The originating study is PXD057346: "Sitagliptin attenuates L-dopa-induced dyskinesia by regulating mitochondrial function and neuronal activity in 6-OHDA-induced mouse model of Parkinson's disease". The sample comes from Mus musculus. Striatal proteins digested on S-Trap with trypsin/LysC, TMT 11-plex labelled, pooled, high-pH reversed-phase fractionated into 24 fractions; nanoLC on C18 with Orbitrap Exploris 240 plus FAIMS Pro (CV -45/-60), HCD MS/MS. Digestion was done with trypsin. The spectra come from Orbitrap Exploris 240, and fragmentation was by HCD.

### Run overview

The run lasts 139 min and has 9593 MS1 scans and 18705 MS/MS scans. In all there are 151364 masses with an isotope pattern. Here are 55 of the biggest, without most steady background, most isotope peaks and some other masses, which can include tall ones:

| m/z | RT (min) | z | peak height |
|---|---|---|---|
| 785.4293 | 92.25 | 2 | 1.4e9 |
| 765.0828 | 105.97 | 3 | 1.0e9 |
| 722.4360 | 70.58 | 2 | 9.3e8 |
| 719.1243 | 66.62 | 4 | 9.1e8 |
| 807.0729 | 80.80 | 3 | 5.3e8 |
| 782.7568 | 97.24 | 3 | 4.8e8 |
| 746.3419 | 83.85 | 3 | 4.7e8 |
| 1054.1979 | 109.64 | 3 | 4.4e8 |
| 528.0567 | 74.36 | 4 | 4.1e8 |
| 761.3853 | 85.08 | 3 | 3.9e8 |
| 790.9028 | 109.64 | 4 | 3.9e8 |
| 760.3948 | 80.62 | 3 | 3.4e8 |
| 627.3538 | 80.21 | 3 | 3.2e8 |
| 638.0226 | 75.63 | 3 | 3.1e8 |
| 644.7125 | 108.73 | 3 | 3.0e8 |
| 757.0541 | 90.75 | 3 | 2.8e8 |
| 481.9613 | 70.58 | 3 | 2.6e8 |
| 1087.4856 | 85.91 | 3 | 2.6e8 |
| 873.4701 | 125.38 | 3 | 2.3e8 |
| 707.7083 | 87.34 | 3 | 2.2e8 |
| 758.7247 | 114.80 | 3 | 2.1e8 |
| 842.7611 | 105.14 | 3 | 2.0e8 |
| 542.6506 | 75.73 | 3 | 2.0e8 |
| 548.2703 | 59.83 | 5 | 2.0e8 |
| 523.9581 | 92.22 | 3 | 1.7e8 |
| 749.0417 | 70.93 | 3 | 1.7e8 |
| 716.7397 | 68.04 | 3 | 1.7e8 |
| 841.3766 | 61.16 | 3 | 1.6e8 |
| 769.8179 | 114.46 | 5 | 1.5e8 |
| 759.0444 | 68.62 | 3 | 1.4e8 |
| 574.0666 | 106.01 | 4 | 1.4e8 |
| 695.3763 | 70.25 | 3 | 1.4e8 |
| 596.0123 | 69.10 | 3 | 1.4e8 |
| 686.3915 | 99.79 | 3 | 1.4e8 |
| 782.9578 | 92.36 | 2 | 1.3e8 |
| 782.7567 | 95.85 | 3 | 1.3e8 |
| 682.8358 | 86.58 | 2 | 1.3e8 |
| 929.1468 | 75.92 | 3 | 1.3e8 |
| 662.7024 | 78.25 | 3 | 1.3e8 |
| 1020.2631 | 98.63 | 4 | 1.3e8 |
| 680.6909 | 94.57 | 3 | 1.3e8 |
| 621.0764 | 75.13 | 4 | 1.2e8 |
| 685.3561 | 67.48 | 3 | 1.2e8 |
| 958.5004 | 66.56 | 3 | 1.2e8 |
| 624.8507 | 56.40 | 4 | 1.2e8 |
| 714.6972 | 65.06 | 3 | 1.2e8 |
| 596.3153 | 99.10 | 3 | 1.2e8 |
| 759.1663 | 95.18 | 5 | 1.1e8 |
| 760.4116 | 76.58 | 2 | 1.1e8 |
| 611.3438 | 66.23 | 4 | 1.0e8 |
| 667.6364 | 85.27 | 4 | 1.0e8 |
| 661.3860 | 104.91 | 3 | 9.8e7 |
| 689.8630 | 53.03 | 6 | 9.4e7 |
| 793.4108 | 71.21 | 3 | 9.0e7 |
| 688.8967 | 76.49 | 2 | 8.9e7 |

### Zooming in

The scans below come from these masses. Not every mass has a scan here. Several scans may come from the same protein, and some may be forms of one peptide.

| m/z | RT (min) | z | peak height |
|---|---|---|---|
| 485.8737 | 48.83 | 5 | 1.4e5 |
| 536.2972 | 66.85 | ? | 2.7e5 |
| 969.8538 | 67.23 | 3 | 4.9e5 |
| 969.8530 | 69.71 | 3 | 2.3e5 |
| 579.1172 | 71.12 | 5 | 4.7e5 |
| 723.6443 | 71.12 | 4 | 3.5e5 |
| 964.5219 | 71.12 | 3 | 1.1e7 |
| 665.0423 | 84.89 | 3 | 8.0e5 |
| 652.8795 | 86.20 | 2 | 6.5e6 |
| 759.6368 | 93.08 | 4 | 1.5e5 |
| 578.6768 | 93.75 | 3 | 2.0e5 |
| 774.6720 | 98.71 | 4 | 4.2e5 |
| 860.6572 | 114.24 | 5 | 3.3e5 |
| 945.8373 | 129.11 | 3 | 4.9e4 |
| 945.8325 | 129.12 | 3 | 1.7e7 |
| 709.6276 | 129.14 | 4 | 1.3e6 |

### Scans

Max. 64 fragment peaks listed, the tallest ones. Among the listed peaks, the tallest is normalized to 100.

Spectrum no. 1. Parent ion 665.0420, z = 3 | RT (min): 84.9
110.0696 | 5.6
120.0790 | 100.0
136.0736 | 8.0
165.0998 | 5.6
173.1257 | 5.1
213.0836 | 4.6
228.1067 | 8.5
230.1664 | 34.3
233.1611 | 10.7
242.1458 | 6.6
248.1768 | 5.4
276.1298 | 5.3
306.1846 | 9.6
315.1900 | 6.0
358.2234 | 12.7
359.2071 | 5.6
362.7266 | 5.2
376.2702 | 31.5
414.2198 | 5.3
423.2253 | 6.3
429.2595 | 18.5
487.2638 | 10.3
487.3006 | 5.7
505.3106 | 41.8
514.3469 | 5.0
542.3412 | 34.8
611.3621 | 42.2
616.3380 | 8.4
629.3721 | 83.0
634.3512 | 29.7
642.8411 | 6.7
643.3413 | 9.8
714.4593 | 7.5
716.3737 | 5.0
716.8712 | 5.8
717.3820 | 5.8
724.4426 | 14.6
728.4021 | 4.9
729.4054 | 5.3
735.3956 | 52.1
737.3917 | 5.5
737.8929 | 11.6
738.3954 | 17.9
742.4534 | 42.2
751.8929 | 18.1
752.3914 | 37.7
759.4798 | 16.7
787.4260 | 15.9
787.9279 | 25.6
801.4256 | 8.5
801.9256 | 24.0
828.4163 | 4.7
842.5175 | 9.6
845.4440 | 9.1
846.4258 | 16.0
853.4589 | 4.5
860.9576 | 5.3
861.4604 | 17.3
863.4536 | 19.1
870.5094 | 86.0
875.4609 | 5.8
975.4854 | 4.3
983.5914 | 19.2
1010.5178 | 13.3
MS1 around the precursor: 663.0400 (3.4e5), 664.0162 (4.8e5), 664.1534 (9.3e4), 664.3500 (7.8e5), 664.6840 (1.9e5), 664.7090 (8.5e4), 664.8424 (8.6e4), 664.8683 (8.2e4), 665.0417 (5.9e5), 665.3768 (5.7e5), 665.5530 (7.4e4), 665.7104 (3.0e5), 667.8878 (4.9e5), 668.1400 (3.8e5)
Possible sequences:
1. (+229.16)-QALSLQLFQTEEK(+229.16), 0.99
Source protein: Zinc finger CCCH-type with G patch domain-containing protein (Zgpat, Q8VDM1)
Fragment annotation: F immonium 120.0790 | tag ion 230.1664 | int LQ 242.1458 | int FQ 276.1298 | b1 358.2234 | y1 376.2702 | y5-H2O++ 423.2253 | b2 429.2595 | y2-H2O 487.3006 | y2 505.3106 | a3 514.3469 | b3 542.3412 | b4-H2O 611.3621 | y3-H2O 616.3380 | b4 629.3721 | y3 634.3512 | a5 714.4593 | y10-H2O++ 717.3820 | b5-H2O 724.4426 | y4 735.3956 | b5 742.4534 | a6 842.5175 | y5-H2O 845.4440 | y5-NH3 846.4258 | y5 863.4536 | b6 870.5094 | b7 983.5914 | y6 1010.5178

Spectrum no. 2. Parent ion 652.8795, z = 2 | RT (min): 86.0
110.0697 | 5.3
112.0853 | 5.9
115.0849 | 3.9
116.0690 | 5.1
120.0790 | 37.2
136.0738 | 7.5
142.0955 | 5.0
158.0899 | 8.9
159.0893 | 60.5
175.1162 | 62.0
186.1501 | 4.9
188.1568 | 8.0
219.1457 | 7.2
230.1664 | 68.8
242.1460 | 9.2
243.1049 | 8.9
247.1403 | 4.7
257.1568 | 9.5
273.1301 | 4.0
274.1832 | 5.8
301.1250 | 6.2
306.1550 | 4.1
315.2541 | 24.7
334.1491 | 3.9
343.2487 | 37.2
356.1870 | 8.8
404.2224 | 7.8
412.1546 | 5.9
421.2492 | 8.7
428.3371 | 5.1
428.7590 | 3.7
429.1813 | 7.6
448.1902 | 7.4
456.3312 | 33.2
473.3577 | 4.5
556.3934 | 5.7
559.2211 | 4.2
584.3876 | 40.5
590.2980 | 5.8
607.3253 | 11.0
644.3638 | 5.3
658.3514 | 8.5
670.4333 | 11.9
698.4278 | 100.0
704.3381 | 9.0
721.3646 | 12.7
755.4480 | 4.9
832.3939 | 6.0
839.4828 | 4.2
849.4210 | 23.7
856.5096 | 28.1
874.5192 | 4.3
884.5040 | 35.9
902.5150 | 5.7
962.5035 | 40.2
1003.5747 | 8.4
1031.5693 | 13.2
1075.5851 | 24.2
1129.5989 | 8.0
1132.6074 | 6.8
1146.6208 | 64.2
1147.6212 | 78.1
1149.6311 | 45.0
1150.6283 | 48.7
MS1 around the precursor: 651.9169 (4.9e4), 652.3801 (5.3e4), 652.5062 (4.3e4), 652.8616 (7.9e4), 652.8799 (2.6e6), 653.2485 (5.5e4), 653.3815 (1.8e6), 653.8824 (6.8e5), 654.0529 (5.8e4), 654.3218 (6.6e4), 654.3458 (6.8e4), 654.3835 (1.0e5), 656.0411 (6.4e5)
Possible sequences:
1. (+229.16)-LIQNWFVR, 0.99
Source protein: Threonine synthase-like 1 (Thnsl1, Q8BH55)
Fragment annotation: R-NH3 immonium 112.0853 | F immonium 120.0790 | y1-NH3 158.0899 | W immonium 159.0893 | y1 175.1162 | int FV-CO 219.1457 | tag ion 230.1664 | int IQ 242.1460 | int QN 243.1049 | int FV 247.1403 | y2-NH3 257.1568 | int NW-CO 273.1301 | y2 274.1832 | int NW 301.1250 | int WF-CO 306.1550 | a1 315.2541 | int WF 334.1491 | b1 343.2487 | int IQN 356.1870 | y3-NH3 404.2224 | y3 421.2492 | a2 428.3371 | int QNW 429.1813 | int NWF 448.1902 | b2 456.3312 | a3 556.3934 | b3 584.3876 | y4-NH3 590.2980 | y4 607.3253 | prec-NH3++ 644.3638 | a4 670.4333 | b4 698.4278 | y5-NH3 704.3381 | y5 721.3646 | y6-NH3 832.3939 | y6 849.4210 | a5 856.5096 | b5 884.5040 | y7 962.5035 | a6 1003.5747 | b6 1031.5693

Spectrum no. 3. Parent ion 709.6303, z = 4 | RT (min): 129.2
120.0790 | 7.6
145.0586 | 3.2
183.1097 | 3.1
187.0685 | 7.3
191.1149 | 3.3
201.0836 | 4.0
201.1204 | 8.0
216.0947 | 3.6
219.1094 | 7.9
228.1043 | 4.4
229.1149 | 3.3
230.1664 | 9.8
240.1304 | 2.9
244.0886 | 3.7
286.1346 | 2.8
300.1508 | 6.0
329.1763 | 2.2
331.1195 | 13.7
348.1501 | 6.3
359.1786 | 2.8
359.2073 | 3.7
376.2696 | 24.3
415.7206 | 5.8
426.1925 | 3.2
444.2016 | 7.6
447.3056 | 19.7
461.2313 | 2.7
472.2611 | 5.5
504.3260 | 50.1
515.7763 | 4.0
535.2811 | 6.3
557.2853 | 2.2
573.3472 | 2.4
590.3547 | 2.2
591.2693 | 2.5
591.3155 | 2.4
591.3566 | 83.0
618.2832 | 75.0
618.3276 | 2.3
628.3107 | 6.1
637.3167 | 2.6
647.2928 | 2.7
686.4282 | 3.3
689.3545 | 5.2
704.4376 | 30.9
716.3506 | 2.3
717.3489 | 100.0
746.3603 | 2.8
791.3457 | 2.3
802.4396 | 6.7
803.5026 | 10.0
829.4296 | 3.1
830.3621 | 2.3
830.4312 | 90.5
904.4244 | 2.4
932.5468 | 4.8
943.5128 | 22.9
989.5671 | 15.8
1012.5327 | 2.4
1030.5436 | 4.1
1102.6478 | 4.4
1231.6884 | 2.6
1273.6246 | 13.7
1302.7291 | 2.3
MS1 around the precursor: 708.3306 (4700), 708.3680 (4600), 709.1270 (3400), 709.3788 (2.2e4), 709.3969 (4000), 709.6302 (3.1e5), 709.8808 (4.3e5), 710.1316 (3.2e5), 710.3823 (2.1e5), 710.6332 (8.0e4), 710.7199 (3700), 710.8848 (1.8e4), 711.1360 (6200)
Possible sequences:
1. (+229.16)-ESGDVLLSGADIFAELGEVISGAK(+229.16), 0.99
Source protein: Ketimine reductase mu-crystallin (Crym, O54983)
Fragment annotation: F immonium 120.0790 | int SG 145.0586 | int LS-H2O 183.1097 | int AD 187.0685 | int FA-CO 191.1149 | int AE 201.0836 | int LS 201.1204 | int SGA 216.0947 | int FA 219.1094 | int DI 229.1149 | tag ion 230.1664 | int GAD 244.0886 | int GEV 286.1346 | int ADI 300.1508 | int LSGA 329.1763 | int SGAD 331.1195 | int FAE 348.1501 | b1 359.2073 | y1 376.2696 | y2 447.3056 | int IFAE 461.2313 | y3 504.3260 | y4-H2O 573.3472 | y4 591.3566 | b4 618.2832 | y5-H2O 686.4282 | a5 689.3545 | y5 704.4376 | b5 717.3489 | a6 802.4396 | y6 803.5026 | b6 830.4312 | y7 932.5468 | b7 943.5128 | y8 989.5671 | b8-H2O 1012.5327 | b8 1030.5436 | y9 1102.6478 | y10 1231.6884 | b11 1273.6246 | y11 1302.7291

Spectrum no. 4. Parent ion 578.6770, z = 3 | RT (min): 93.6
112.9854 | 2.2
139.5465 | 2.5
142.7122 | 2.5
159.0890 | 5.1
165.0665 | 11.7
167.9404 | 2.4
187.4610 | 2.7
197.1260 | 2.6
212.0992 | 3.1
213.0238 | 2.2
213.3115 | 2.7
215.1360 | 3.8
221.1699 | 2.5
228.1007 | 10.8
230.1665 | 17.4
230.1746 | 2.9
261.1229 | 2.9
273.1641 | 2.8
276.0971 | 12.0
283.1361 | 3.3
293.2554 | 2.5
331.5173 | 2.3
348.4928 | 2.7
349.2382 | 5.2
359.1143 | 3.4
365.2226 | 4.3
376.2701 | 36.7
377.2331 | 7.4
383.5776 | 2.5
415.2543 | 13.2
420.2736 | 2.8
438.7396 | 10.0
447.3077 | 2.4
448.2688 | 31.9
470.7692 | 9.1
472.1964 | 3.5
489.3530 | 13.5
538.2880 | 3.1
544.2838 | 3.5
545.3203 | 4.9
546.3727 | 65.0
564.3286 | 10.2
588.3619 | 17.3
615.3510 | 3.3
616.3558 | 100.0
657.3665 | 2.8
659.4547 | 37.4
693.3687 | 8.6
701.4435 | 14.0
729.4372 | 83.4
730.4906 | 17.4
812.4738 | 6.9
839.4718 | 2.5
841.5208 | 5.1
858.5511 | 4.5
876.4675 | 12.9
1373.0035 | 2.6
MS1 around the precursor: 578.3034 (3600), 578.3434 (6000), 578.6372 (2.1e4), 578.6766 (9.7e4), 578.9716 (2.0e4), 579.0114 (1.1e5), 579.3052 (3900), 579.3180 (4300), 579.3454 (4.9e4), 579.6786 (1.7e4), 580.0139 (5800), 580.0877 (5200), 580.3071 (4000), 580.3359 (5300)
Possible sequences:
1. (+229.16)-FAPAIM(+15.99)QALGIK(+229.16), 0.99
Source protein: Threonine synthase-like 1 (Thnsl1, Q8BH55)
Fragment annotation: tag ion 230.1665 | int IM(+15.99) 261.1229 | int M(+15.99)Q 276.0971 | a1 349.2382 | y1 376.2701 | b1 377.2331 | a2 420.2736 | b2 448.2688 | y2 489.3530 | b3 545.3203 | y3 546.3727 | a4 588.3619 | b4 616.3558 | y4 659.4547 | a5 701.4435 | b5 729.4372 | y5 730.4906 | b6-CH4SO 812.4738 | y6-NH3 841.5208 | y6 858.5511 | b6 876.4675

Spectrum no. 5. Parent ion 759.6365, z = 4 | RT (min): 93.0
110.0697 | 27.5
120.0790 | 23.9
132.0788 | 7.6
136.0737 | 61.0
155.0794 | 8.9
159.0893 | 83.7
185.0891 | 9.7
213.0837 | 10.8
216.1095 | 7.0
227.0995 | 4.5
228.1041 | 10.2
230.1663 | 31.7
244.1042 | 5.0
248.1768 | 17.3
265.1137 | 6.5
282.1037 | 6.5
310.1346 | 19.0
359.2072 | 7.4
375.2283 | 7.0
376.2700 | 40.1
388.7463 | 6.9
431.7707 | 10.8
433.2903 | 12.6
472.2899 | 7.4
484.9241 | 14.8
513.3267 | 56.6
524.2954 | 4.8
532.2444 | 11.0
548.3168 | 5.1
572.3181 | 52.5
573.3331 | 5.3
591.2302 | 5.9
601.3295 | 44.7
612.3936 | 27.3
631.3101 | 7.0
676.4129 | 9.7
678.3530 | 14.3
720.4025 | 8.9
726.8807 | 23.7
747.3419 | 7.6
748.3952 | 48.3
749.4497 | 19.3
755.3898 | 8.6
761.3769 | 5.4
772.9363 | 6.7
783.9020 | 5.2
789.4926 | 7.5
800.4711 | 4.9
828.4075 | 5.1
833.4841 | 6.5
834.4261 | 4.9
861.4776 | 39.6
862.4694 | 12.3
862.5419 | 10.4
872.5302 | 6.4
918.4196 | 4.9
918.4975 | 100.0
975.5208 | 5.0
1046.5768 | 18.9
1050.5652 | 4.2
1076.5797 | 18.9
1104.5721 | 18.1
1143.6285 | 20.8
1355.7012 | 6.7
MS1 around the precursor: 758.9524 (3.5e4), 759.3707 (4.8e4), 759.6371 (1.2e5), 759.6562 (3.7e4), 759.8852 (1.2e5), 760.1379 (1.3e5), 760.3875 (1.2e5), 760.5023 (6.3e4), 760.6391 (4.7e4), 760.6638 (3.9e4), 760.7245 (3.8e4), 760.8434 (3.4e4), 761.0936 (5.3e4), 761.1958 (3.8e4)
Possible sequences:
1. (+229.16)-ELEFLGWYTTGGPPDPS(-18.01)DIHVHK(+229.16), 0.55
2. (+229.16)-ELEFLGWYTTGGPPDPSD(-18.01)IHVHK(+229.16), 0.30
Source protein: COP9 signalosome complex subunit 6 (Cops6, O88545)
Fragment annotation (first sequence): H immonium 110.0697 | F immonium 120.0790 | Y immonium 136.0737 | int GP 155.0794 | W immonium 159.0893 | int PD-CO 185.0891 | int PD 213.0837 | int GW-CO 216.1095 | tag ion 230.1663 | int GW 244.1042 | int YT 265.1137 | int DPS(-18.01) 282.1037 | int PPD 310.1346 | b1 359.2072 | y4++ 375.2283 | y1 376.2700 | y5++ 431.7707 | b2 472.2899 | y11+++ 484.9241 | y2 513.3267 | int PS(-18.01)DIH 532.2444 | y8++ 572.3181 | a3 573.3331 | int PPDPS(-18.01)D 591.2302 | b3 601.3295 | y3 612.3936 | int PS(-18.01)DIHV 631.3101 | y10++ 678.3530 | a4 720.4025 | y11++ 726.8807 | b4 748.3952 | y4 749.4497 | y12++ 755.3898 | y13++ 783.9020 | a5 833.4841 | y14++ 834.4261 | b5 861.4776 | b6 918.4975 | y7 1046.5768 | a7 1076.5797 | b7 1104.5721 | y8 1143.6285 | y10 1355.7012

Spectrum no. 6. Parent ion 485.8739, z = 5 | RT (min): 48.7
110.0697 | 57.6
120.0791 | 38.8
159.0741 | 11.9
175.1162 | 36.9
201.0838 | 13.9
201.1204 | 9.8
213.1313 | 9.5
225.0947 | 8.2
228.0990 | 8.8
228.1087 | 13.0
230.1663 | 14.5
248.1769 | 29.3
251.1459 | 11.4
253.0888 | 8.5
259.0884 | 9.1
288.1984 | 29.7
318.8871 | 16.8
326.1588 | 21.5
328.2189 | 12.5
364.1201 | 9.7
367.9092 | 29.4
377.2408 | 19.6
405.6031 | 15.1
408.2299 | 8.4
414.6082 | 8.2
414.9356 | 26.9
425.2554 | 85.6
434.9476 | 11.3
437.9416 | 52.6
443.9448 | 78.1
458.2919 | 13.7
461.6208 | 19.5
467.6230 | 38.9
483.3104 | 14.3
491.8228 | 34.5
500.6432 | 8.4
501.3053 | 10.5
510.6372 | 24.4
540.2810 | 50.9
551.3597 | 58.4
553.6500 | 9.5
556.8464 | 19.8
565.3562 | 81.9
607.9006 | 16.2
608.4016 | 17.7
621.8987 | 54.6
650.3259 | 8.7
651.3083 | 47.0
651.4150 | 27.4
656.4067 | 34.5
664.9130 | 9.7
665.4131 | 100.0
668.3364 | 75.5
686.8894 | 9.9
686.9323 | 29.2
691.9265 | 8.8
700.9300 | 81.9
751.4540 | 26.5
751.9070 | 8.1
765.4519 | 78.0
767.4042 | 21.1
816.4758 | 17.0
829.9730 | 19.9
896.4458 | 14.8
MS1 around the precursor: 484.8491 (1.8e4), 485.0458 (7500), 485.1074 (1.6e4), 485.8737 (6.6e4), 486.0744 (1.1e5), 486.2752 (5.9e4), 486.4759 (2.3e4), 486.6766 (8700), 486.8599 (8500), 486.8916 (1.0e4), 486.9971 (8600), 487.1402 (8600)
Possible sequences:
1. (+229.16)-K(+229.16)RAPAFLSAEEVQDHLR, 0.99
Source protein: Ketimine reductase mu-crystallin (Crym, O54983)
Fragment annotation: H immonium 110.0697 | F immonium 120.0791 | int SA 159.0741 | y1 175.1162 | int AE 201.0838 | int LS 201.1204 | y3++ 213.1313 | int DH-CO 225.0947 | tag ion 230.1663 | int HL 251.1459 | int DH 253.0888 | int EE 259.0884 | y2 288.1984 | y5-NH3++ 326.1588 | b5+++ 328.2189 | b6+++ 377.2408 | y3-NH3 408.2299 | b7+++ 414.9356 | y3 425.2554 | b8+++ 443.9448 | b9+++ 467.6230 | b5-NH3++ 483.3104 | b5++ 491.8228 | b10+++ 510.6372 | y4 540.2810 | b11+++ 553.6500 | b6-NH3++ 556.8464 | b6++ 565.3562 | b7++ 621.8987 | y5-H2O 650.3259 | y5-NH3 651.3083 | b8-H2O++ 656.4067 | b8++ 665.4131 | y5 668.3364 | b9-H2O++ 691.9265 | b9++ 700.9300 | b10++ 765.4519 | y6 767.4042 | b11++ 829.9730 | y7 896.4458

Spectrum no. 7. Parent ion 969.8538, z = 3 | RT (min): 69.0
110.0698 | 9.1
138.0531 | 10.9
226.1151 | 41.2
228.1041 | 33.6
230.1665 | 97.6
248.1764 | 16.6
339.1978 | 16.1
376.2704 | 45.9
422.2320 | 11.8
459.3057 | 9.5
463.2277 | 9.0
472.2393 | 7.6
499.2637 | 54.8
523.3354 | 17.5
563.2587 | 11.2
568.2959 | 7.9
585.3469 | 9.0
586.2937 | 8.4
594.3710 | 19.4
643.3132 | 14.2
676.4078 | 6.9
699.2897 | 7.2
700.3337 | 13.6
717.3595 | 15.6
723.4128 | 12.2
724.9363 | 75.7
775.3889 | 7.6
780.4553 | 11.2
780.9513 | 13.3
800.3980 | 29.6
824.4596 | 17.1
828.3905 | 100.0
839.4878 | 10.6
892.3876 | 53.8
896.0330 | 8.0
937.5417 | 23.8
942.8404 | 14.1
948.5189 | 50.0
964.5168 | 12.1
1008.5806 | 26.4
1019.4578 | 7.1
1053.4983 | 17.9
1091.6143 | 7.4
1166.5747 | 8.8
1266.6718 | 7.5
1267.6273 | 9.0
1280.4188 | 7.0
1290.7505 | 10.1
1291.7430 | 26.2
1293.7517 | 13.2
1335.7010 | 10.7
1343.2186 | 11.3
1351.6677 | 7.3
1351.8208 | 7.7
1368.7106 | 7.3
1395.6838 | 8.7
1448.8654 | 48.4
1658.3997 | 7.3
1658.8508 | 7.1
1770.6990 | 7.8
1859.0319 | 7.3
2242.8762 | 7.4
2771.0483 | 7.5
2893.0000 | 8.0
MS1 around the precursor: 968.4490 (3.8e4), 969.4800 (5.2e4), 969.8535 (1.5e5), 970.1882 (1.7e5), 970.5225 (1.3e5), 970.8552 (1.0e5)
Possible sequences:
1. (+229.16)-M(+15.99)ADSGGQPQLTQPGK(+229.16)LTEAFK(+229.16), 0.99
Source protein: Protein NDRG2 (Ndrg2, Q9QYG0)
Fragment annotation: tag ion 230.1665 | int PQL 339.1978 | y1 376.2704 | b3-CH4SO 499.2637 | y2 523.3354 | b3 563.2587 | int PQLTQ 568.2959 | b4-CH4SO 586.2937 | y3 594.3710 | b5-CH4SO 643.3132 | y8++ 676.4078 | b6-CH4SO 700.3337 | y4 723.4128 | y9++ 724.9363 | y10-NH3++ 780.4553 | y10-NH3++ isotope 780.9513 | y5 824.4596 | b7-CH4SO 828.3905 | y11++ 839.4878 | b7 892.3876 | y12++ 896.0330 | y6 937.5417 | prec-CH4SO+++ 948.5189 | y14++ 1008.5806 | b9-CH4SO 1053.4983 | b10-CH4SO 1166.5747 | b11-CH4SO 1267.6273 | y8 1351.8208 | b12-CH4SO 1395.6838 | y9 1448.8654

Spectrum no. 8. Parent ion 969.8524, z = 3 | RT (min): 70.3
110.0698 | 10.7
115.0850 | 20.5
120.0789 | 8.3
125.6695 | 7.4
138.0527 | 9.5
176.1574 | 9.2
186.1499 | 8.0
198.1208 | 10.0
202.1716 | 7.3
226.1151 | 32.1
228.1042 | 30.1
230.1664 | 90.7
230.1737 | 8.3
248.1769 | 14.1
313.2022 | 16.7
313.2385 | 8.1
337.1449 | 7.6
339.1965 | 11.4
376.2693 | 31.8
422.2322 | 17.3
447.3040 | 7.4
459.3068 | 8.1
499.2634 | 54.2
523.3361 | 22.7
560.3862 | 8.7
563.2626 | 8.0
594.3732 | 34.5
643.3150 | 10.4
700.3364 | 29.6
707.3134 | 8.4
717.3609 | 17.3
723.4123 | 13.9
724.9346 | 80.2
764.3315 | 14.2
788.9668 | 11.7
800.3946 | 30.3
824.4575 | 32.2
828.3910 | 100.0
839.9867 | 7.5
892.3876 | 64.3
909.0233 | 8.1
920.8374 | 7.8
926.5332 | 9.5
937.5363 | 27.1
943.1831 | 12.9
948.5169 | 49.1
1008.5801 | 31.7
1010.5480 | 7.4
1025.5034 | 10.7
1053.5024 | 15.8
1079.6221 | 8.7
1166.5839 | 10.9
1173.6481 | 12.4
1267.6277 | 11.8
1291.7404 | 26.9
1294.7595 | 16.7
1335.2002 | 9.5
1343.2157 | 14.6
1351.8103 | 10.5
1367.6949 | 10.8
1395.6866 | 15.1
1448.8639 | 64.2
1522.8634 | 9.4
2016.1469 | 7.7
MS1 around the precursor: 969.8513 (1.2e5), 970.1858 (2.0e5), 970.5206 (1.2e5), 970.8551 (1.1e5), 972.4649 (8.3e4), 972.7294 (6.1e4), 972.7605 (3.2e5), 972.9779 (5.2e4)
The same precursor as scan 7. The peaks in common include that scan's y3, y4, y5, y6, y8, y9, y9++ and y14++.
Possible sequences:
1. (+229.16)-M(+15.99)ADSGGQPQLTQPGK(+229.16)LTEAFK(+229.16), 0.99
Source protein: Protein NDRG2 (Ndrg2, Q9QYG0)
Fragment annotation: F immonium 120.0789 | tag ion 230.1664 | int PQL 339.1965 | y1 376.2693 | b3-CH4SO 499.2634 | y2 523.3361 | b3 563.2626 | y3 594.3732 | b5-CH4SO 643.3150 | b6-CH4SO 700.3364 | b5 707.3134 | y4 723.4123 | y9++ 724.9346 | b6 764.3315 | y10++ 788.9668 | y5 824.4575 | b7-CH4SO 828.3910 | b7 892.3876 | y6 937.5363 | prec-CH4SO+++ 948.5169 | y14++ 1008.5801 | b9-CH4SO 1053.5024 | b10-CH4SO 1166.5839 | b11-CH4SO 1267.6277 | y8 1351.8103 | b12-CH4SO 1395.6866 | y9 1448.8639 | y14 2016.1469

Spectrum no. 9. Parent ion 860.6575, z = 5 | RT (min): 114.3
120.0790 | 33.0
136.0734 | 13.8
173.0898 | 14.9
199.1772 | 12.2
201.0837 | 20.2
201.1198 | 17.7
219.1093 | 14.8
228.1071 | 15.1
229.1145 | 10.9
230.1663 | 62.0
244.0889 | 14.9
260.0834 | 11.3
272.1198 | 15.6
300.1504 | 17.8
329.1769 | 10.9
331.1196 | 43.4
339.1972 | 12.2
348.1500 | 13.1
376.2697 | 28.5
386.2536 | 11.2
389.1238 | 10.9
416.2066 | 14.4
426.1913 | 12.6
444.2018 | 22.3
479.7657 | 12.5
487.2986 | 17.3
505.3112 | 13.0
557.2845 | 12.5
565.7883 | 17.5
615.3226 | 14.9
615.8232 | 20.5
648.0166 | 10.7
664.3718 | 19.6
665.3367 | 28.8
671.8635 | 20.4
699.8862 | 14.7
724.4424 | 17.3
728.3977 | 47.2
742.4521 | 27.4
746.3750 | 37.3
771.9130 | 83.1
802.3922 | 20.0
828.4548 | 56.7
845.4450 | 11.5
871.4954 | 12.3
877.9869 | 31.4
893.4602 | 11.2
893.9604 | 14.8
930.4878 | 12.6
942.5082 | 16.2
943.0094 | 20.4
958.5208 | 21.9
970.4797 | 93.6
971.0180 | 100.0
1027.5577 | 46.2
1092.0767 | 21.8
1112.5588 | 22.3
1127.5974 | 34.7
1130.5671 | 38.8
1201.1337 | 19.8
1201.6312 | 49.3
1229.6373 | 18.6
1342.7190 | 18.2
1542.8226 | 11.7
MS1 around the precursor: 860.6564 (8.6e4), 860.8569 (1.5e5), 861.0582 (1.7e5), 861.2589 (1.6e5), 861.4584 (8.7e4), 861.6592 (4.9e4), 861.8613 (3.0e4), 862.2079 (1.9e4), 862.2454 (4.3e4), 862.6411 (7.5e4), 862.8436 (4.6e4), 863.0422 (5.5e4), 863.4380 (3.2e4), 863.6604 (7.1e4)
Possible sequences:
1. EAALK(+229.16)ESGDVLLSGADIFAELGEVISGAK(+229.16)PAHC(+57.02)EK(+229.16), 0.99
Source protein: Ketimine reductase mu-crystallin (Crym, O54983)
Fragment annotation: F immonium 120.0790 | a2 173.0898 | b2 201.0837 | int LS 201.1198 | int FA 219.1093 | int DI 229.1145 | tag ion 230.1663 | int GAD 244.0889 | int SGD 260.0834 | b3 272.1198 | int ADI 300.1504 | int LSGA 329.1769 | int SGAD 331.1196 | int FAE 348.1500 | y1 376.2697 | int ESGD 389.1238 | b7++ 479.7657 | y2-H2O 487.2986 | y2 505.3112 | b9++ 565.7883 | b10++ 615.3226 | b10++ isotope 615.8232 | y7++ 664.3718 | y3 665.3367 | b11++ 671.8635 | y8++ 699.8862 | b5-H2O 724.4424 | y9++ 728.3977 | b5 742.4521 | y10++ 771.9130 | y4 802.3922 | y11++ 828.4548 | b6 871.4954 | y12++ 877.9869 | b16++ 893.4602 | b16++ isotope 893.9604 | y13++ 942.5082 | y13++ isotope 943.0094 | b7 958.5208 | y6 970.4797 | y14++ 971.0180 | y15++ 1027.5577 | y16++ 1092.0767 | b9-H2O 1112.5588 | y17++ 1127.5974 | b9 1130.5671 | y18++ 1201.1337 | y18++ isotope 1201.6312 | b10 1229.6373 | b11 1342.7190 | y10 1542.8226

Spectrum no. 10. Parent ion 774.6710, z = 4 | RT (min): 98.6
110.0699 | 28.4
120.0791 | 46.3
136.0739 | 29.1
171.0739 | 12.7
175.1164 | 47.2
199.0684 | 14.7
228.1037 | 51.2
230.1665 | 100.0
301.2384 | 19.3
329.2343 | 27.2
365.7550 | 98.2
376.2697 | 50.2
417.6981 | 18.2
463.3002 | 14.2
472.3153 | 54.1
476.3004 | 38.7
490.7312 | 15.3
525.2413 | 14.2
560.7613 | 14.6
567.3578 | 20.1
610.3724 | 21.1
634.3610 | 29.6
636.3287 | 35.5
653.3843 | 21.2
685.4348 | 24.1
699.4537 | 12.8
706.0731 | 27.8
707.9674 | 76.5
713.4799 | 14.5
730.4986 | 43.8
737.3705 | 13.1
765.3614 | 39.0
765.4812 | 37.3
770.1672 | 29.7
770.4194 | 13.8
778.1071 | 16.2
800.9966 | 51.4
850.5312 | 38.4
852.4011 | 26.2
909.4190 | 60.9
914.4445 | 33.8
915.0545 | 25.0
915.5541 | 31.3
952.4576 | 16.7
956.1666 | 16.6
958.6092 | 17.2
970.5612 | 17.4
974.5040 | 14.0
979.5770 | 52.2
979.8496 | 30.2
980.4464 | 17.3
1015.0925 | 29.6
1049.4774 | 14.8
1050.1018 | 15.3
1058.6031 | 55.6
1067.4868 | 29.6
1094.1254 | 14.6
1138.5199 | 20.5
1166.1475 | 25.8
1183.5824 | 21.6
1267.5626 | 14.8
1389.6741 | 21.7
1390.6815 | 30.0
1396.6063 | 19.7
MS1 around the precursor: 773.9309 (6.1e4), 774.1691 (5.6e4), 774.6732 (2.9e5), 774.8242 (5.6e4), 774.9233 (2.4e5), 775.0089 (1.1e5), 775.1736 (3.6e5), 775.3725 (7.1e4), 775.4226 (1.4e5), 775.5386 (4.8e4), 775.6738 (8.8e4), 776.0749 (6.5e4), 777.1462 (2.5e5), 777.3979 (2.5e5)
Possible sequences:
1. (+229.16)-VFC(+57.02)ESGASAEEVADK(+229.16)VLDVVK(+229.16)R, 0.99
Source protein: Threonine synthase-like 1 (Thnsl1, Q8BH55)
Fragment annotation: F immonium 120.0791 | y1 175.1164 | tag ion 230.1665 | a1 301.2384 | b1 329.2343 | y4++ 365.7550 | y8+++ 472.3153 | b2 476.3004 | y11+++ 567.3578 | y12+++ 610.3724 | b3 636.3287 | y13+++ 653.3843 | int DK(+229.16)VL 685.4348 | y8-NH3++ 699.4537 | y15+++ 706.0731 | y8++ 707.9674 | y4-NH3 713.4799 | y4 730.4986 | a4 737.3705 | b4 765.3614 | y9++ 765.4812 | prec-H2O++++ 770.1672 | prec-NH3++++ 770.4194 | y10++ 800.9966 | y11++ 850.5312 | b5 852.4011 | b6 909.4190 | y12++ 915.0545 | y12++ isotope 915.5541 | y6 958.6092 | y13-H2O++ 970.5612 | y13++ 979.5770 | y14++ 1015.0925 | b8-H2O 1049.4774 | y15-NH3++ 1050.1018 | y15++ 1058.6031 | b8 1067.4868 | y16++ 1094.1254 | b9 1138.5199 | y18++ 1166.1475 | b18++ 1183.5824 | b10 1267.5626 | b11 1396.6063

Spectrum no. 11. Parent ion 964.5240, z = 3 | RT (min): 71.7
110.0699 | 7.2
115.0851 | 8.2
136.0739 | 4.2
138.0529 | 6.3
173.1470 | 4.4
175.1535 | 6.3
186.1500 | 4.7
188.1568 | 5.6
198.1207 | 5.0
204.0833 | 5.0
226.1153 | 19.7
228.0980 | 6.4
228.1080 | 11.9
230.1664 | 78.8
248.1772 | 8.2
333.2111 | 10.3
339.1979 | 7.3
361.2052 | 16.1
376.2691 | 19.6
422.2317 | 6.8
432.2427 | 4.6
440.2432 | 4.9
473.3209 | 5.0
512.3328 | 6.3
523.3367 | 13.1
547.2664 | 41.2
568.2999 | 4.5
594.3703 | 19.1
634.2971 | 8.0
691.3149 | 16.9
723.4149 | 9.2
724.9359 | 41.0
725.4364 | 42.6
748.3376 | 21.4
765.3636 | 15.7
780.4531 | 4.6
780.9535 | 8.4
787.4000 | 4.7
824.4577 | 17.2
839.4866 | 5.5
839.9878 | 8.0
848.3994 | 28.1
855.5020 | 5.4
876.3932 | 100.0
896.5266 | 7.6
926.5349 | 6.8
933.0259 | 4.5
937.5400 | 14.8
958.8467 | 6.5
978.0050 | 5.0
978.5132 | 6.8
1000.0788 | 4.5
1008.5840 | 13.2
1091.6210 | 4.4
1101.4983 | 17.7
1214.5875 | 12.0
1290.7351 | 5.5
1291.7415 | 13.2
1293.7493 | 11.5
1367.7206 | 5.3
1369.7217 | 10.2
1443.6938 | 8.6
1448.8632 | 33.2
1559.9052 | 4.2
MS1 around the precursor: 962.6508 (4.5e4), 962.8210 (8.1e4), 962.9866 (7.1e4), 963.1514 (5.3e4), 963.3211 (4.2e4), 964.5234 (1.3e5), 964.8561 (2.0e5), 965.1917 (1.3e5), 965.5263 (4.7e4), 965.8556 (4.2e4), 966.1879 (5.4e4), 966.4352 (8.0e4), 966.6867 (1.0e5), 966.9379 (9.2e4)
Against scan 8, this peptide measures about 15.99 Da lighter. The peaks in common include scan 8's y2, y3, y4, y5, y6, y9, y9++ and y14++. Moved by the same mass: that scan's b3 to 547.2664, b5 to 691.3149, b6 to 748.3376, b7 to 876.3932.
Possible sequences:
1. (+229.16)-MADSGGQPQLTQPGK(+229.16)LTEAFK(+229.16), 0.99
Source protein: Protein NDRG2 (Ndrg2, Q9QYG0)
Fragment annotation: int QP-CO 198.1207 | int QP 226.1153 | tag ion 230.1664 | a1 333.2111 | int PQL 339.1979 | b1 361.2052 | y1 376.2691 | b2 432.2427 | int PQLT 440.2432 | int PGK(+229.16) 512.3328 | y2 523.3367 | b3 547.2664 | int PQLTQ 568.2999 | y3 594.3703 | b4 634.2971 | b5 691.3149 | y4 723.4149 | y9++ 724.9359 | y9++ isotope 725.4364 | b6 748.3376 | y10-NH3++ 780.4531 | y10-NH3++ isotope 780.9535 | y5 824.4577 | y11++ 839.4866 | y11++ isotope 839.9878 | a7 848.3994 | int PGK(+229.16)LTE 855.5020 | b7 876.3932 | y6 937.5400 | prec-NH3+++ 958.8467 | b15++ 978.0050 | b15++ isotope 978.5132 | y14++ 1008.5840 | b9 1101.4983 | b10 1214.5875 | b12 1443.6938 | y9 1448.8632 | y10-NH3 1559.9052

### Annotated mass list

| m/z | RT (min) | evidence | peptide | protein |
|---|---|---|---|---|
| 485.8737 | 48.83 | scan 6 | (+229.16)-K(+229.16)RAPAFLSAEEVQDHLR | Crym |
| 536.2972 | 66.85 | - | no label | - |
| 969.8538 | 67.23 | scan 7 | (+229.16)-M(+15.99)ADSGGQPQLTQPGK(+229.16)LTEAFK(+229.16) | Ndrg2 |
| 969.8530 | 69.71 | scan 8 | (+229.16)-M(+15.99)ADSGGQPQLTQPGK(+229.16)LTEAFK(+229.16) | Ndrg2 |
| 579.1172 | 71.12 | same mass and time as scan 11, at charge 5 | (+229.16)-MADSGGQPQLTQPGK(+229.16)LTEAFK(+229.16) | Ndrg2 |
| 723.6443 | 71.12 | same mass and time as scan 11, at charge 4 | (+229.16)-MADSGGQPQLTQPGK(+229.16)LTEAFK(+229.16) | Ndrg2 |
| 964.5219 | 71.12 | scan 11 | (+229.16)-MADSGGQPQLTQPGK(+229.16)LTEAFK(+229.16) | Ndrg2 |
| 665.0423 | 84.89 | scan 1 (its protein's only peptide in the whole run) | (+229.16)-QALSLQLFQTEEK(+229.16) | Zgpat (rests on one peptide) |
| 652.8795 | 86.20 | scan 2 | (+229.16)-LIQNWFVR | Thnsl1 |
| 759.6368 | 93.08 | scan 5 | (+229.16)-ELEFLGWYTTGGPPDPS(-18.01)DIHVHK(+229.16) (site uncertain) | Cops6 |
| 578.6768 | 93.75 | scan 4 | (+229.16)-FAPAIM(+15.99)QALGIK(+229.16) | Thnsl1 |
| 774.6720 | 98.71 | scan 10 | (+229.16)-VFC(+57.02)ESGASAEEVADK(+229.16)VLDVVK(+229.16)R | Thnsl1 |
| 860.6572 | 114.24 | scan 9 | EAALK(+229.16)ESGDVLLSGADIFAELGEVISGAK(+229.16)PAHC(+57.02)EK(+229.16) | Crym |
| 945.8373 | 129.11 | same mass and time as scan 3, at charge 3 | (+229.16)-ESGDVLLSGADIFAELGEVISGAK(+229.16) | Crym |
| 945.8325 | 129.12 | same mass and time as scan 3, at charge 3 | (+229.16)-ESGDVLLSGADIFAELGEVISGAK(+229.16) | Crym |
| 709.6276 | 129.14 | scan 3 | (+229.16)-ESGDVLLSGADIFAELGEVISGAK(+229.16) | Crym |

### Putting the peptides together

- Scans 2, 4 and 10: 3 peptides of Threonine synthase-like 1 (Thnsl1, Q8BH55). These scans cover residues 201-222, 671-682 and 737-744 of its 747 residues.
- Scans 3, 6 and 9: 3 peptides of Ketimine reductase mu-crystallin (Crym, O54983). These scans cover residues 2-18 and 251-285 of its 313 residues.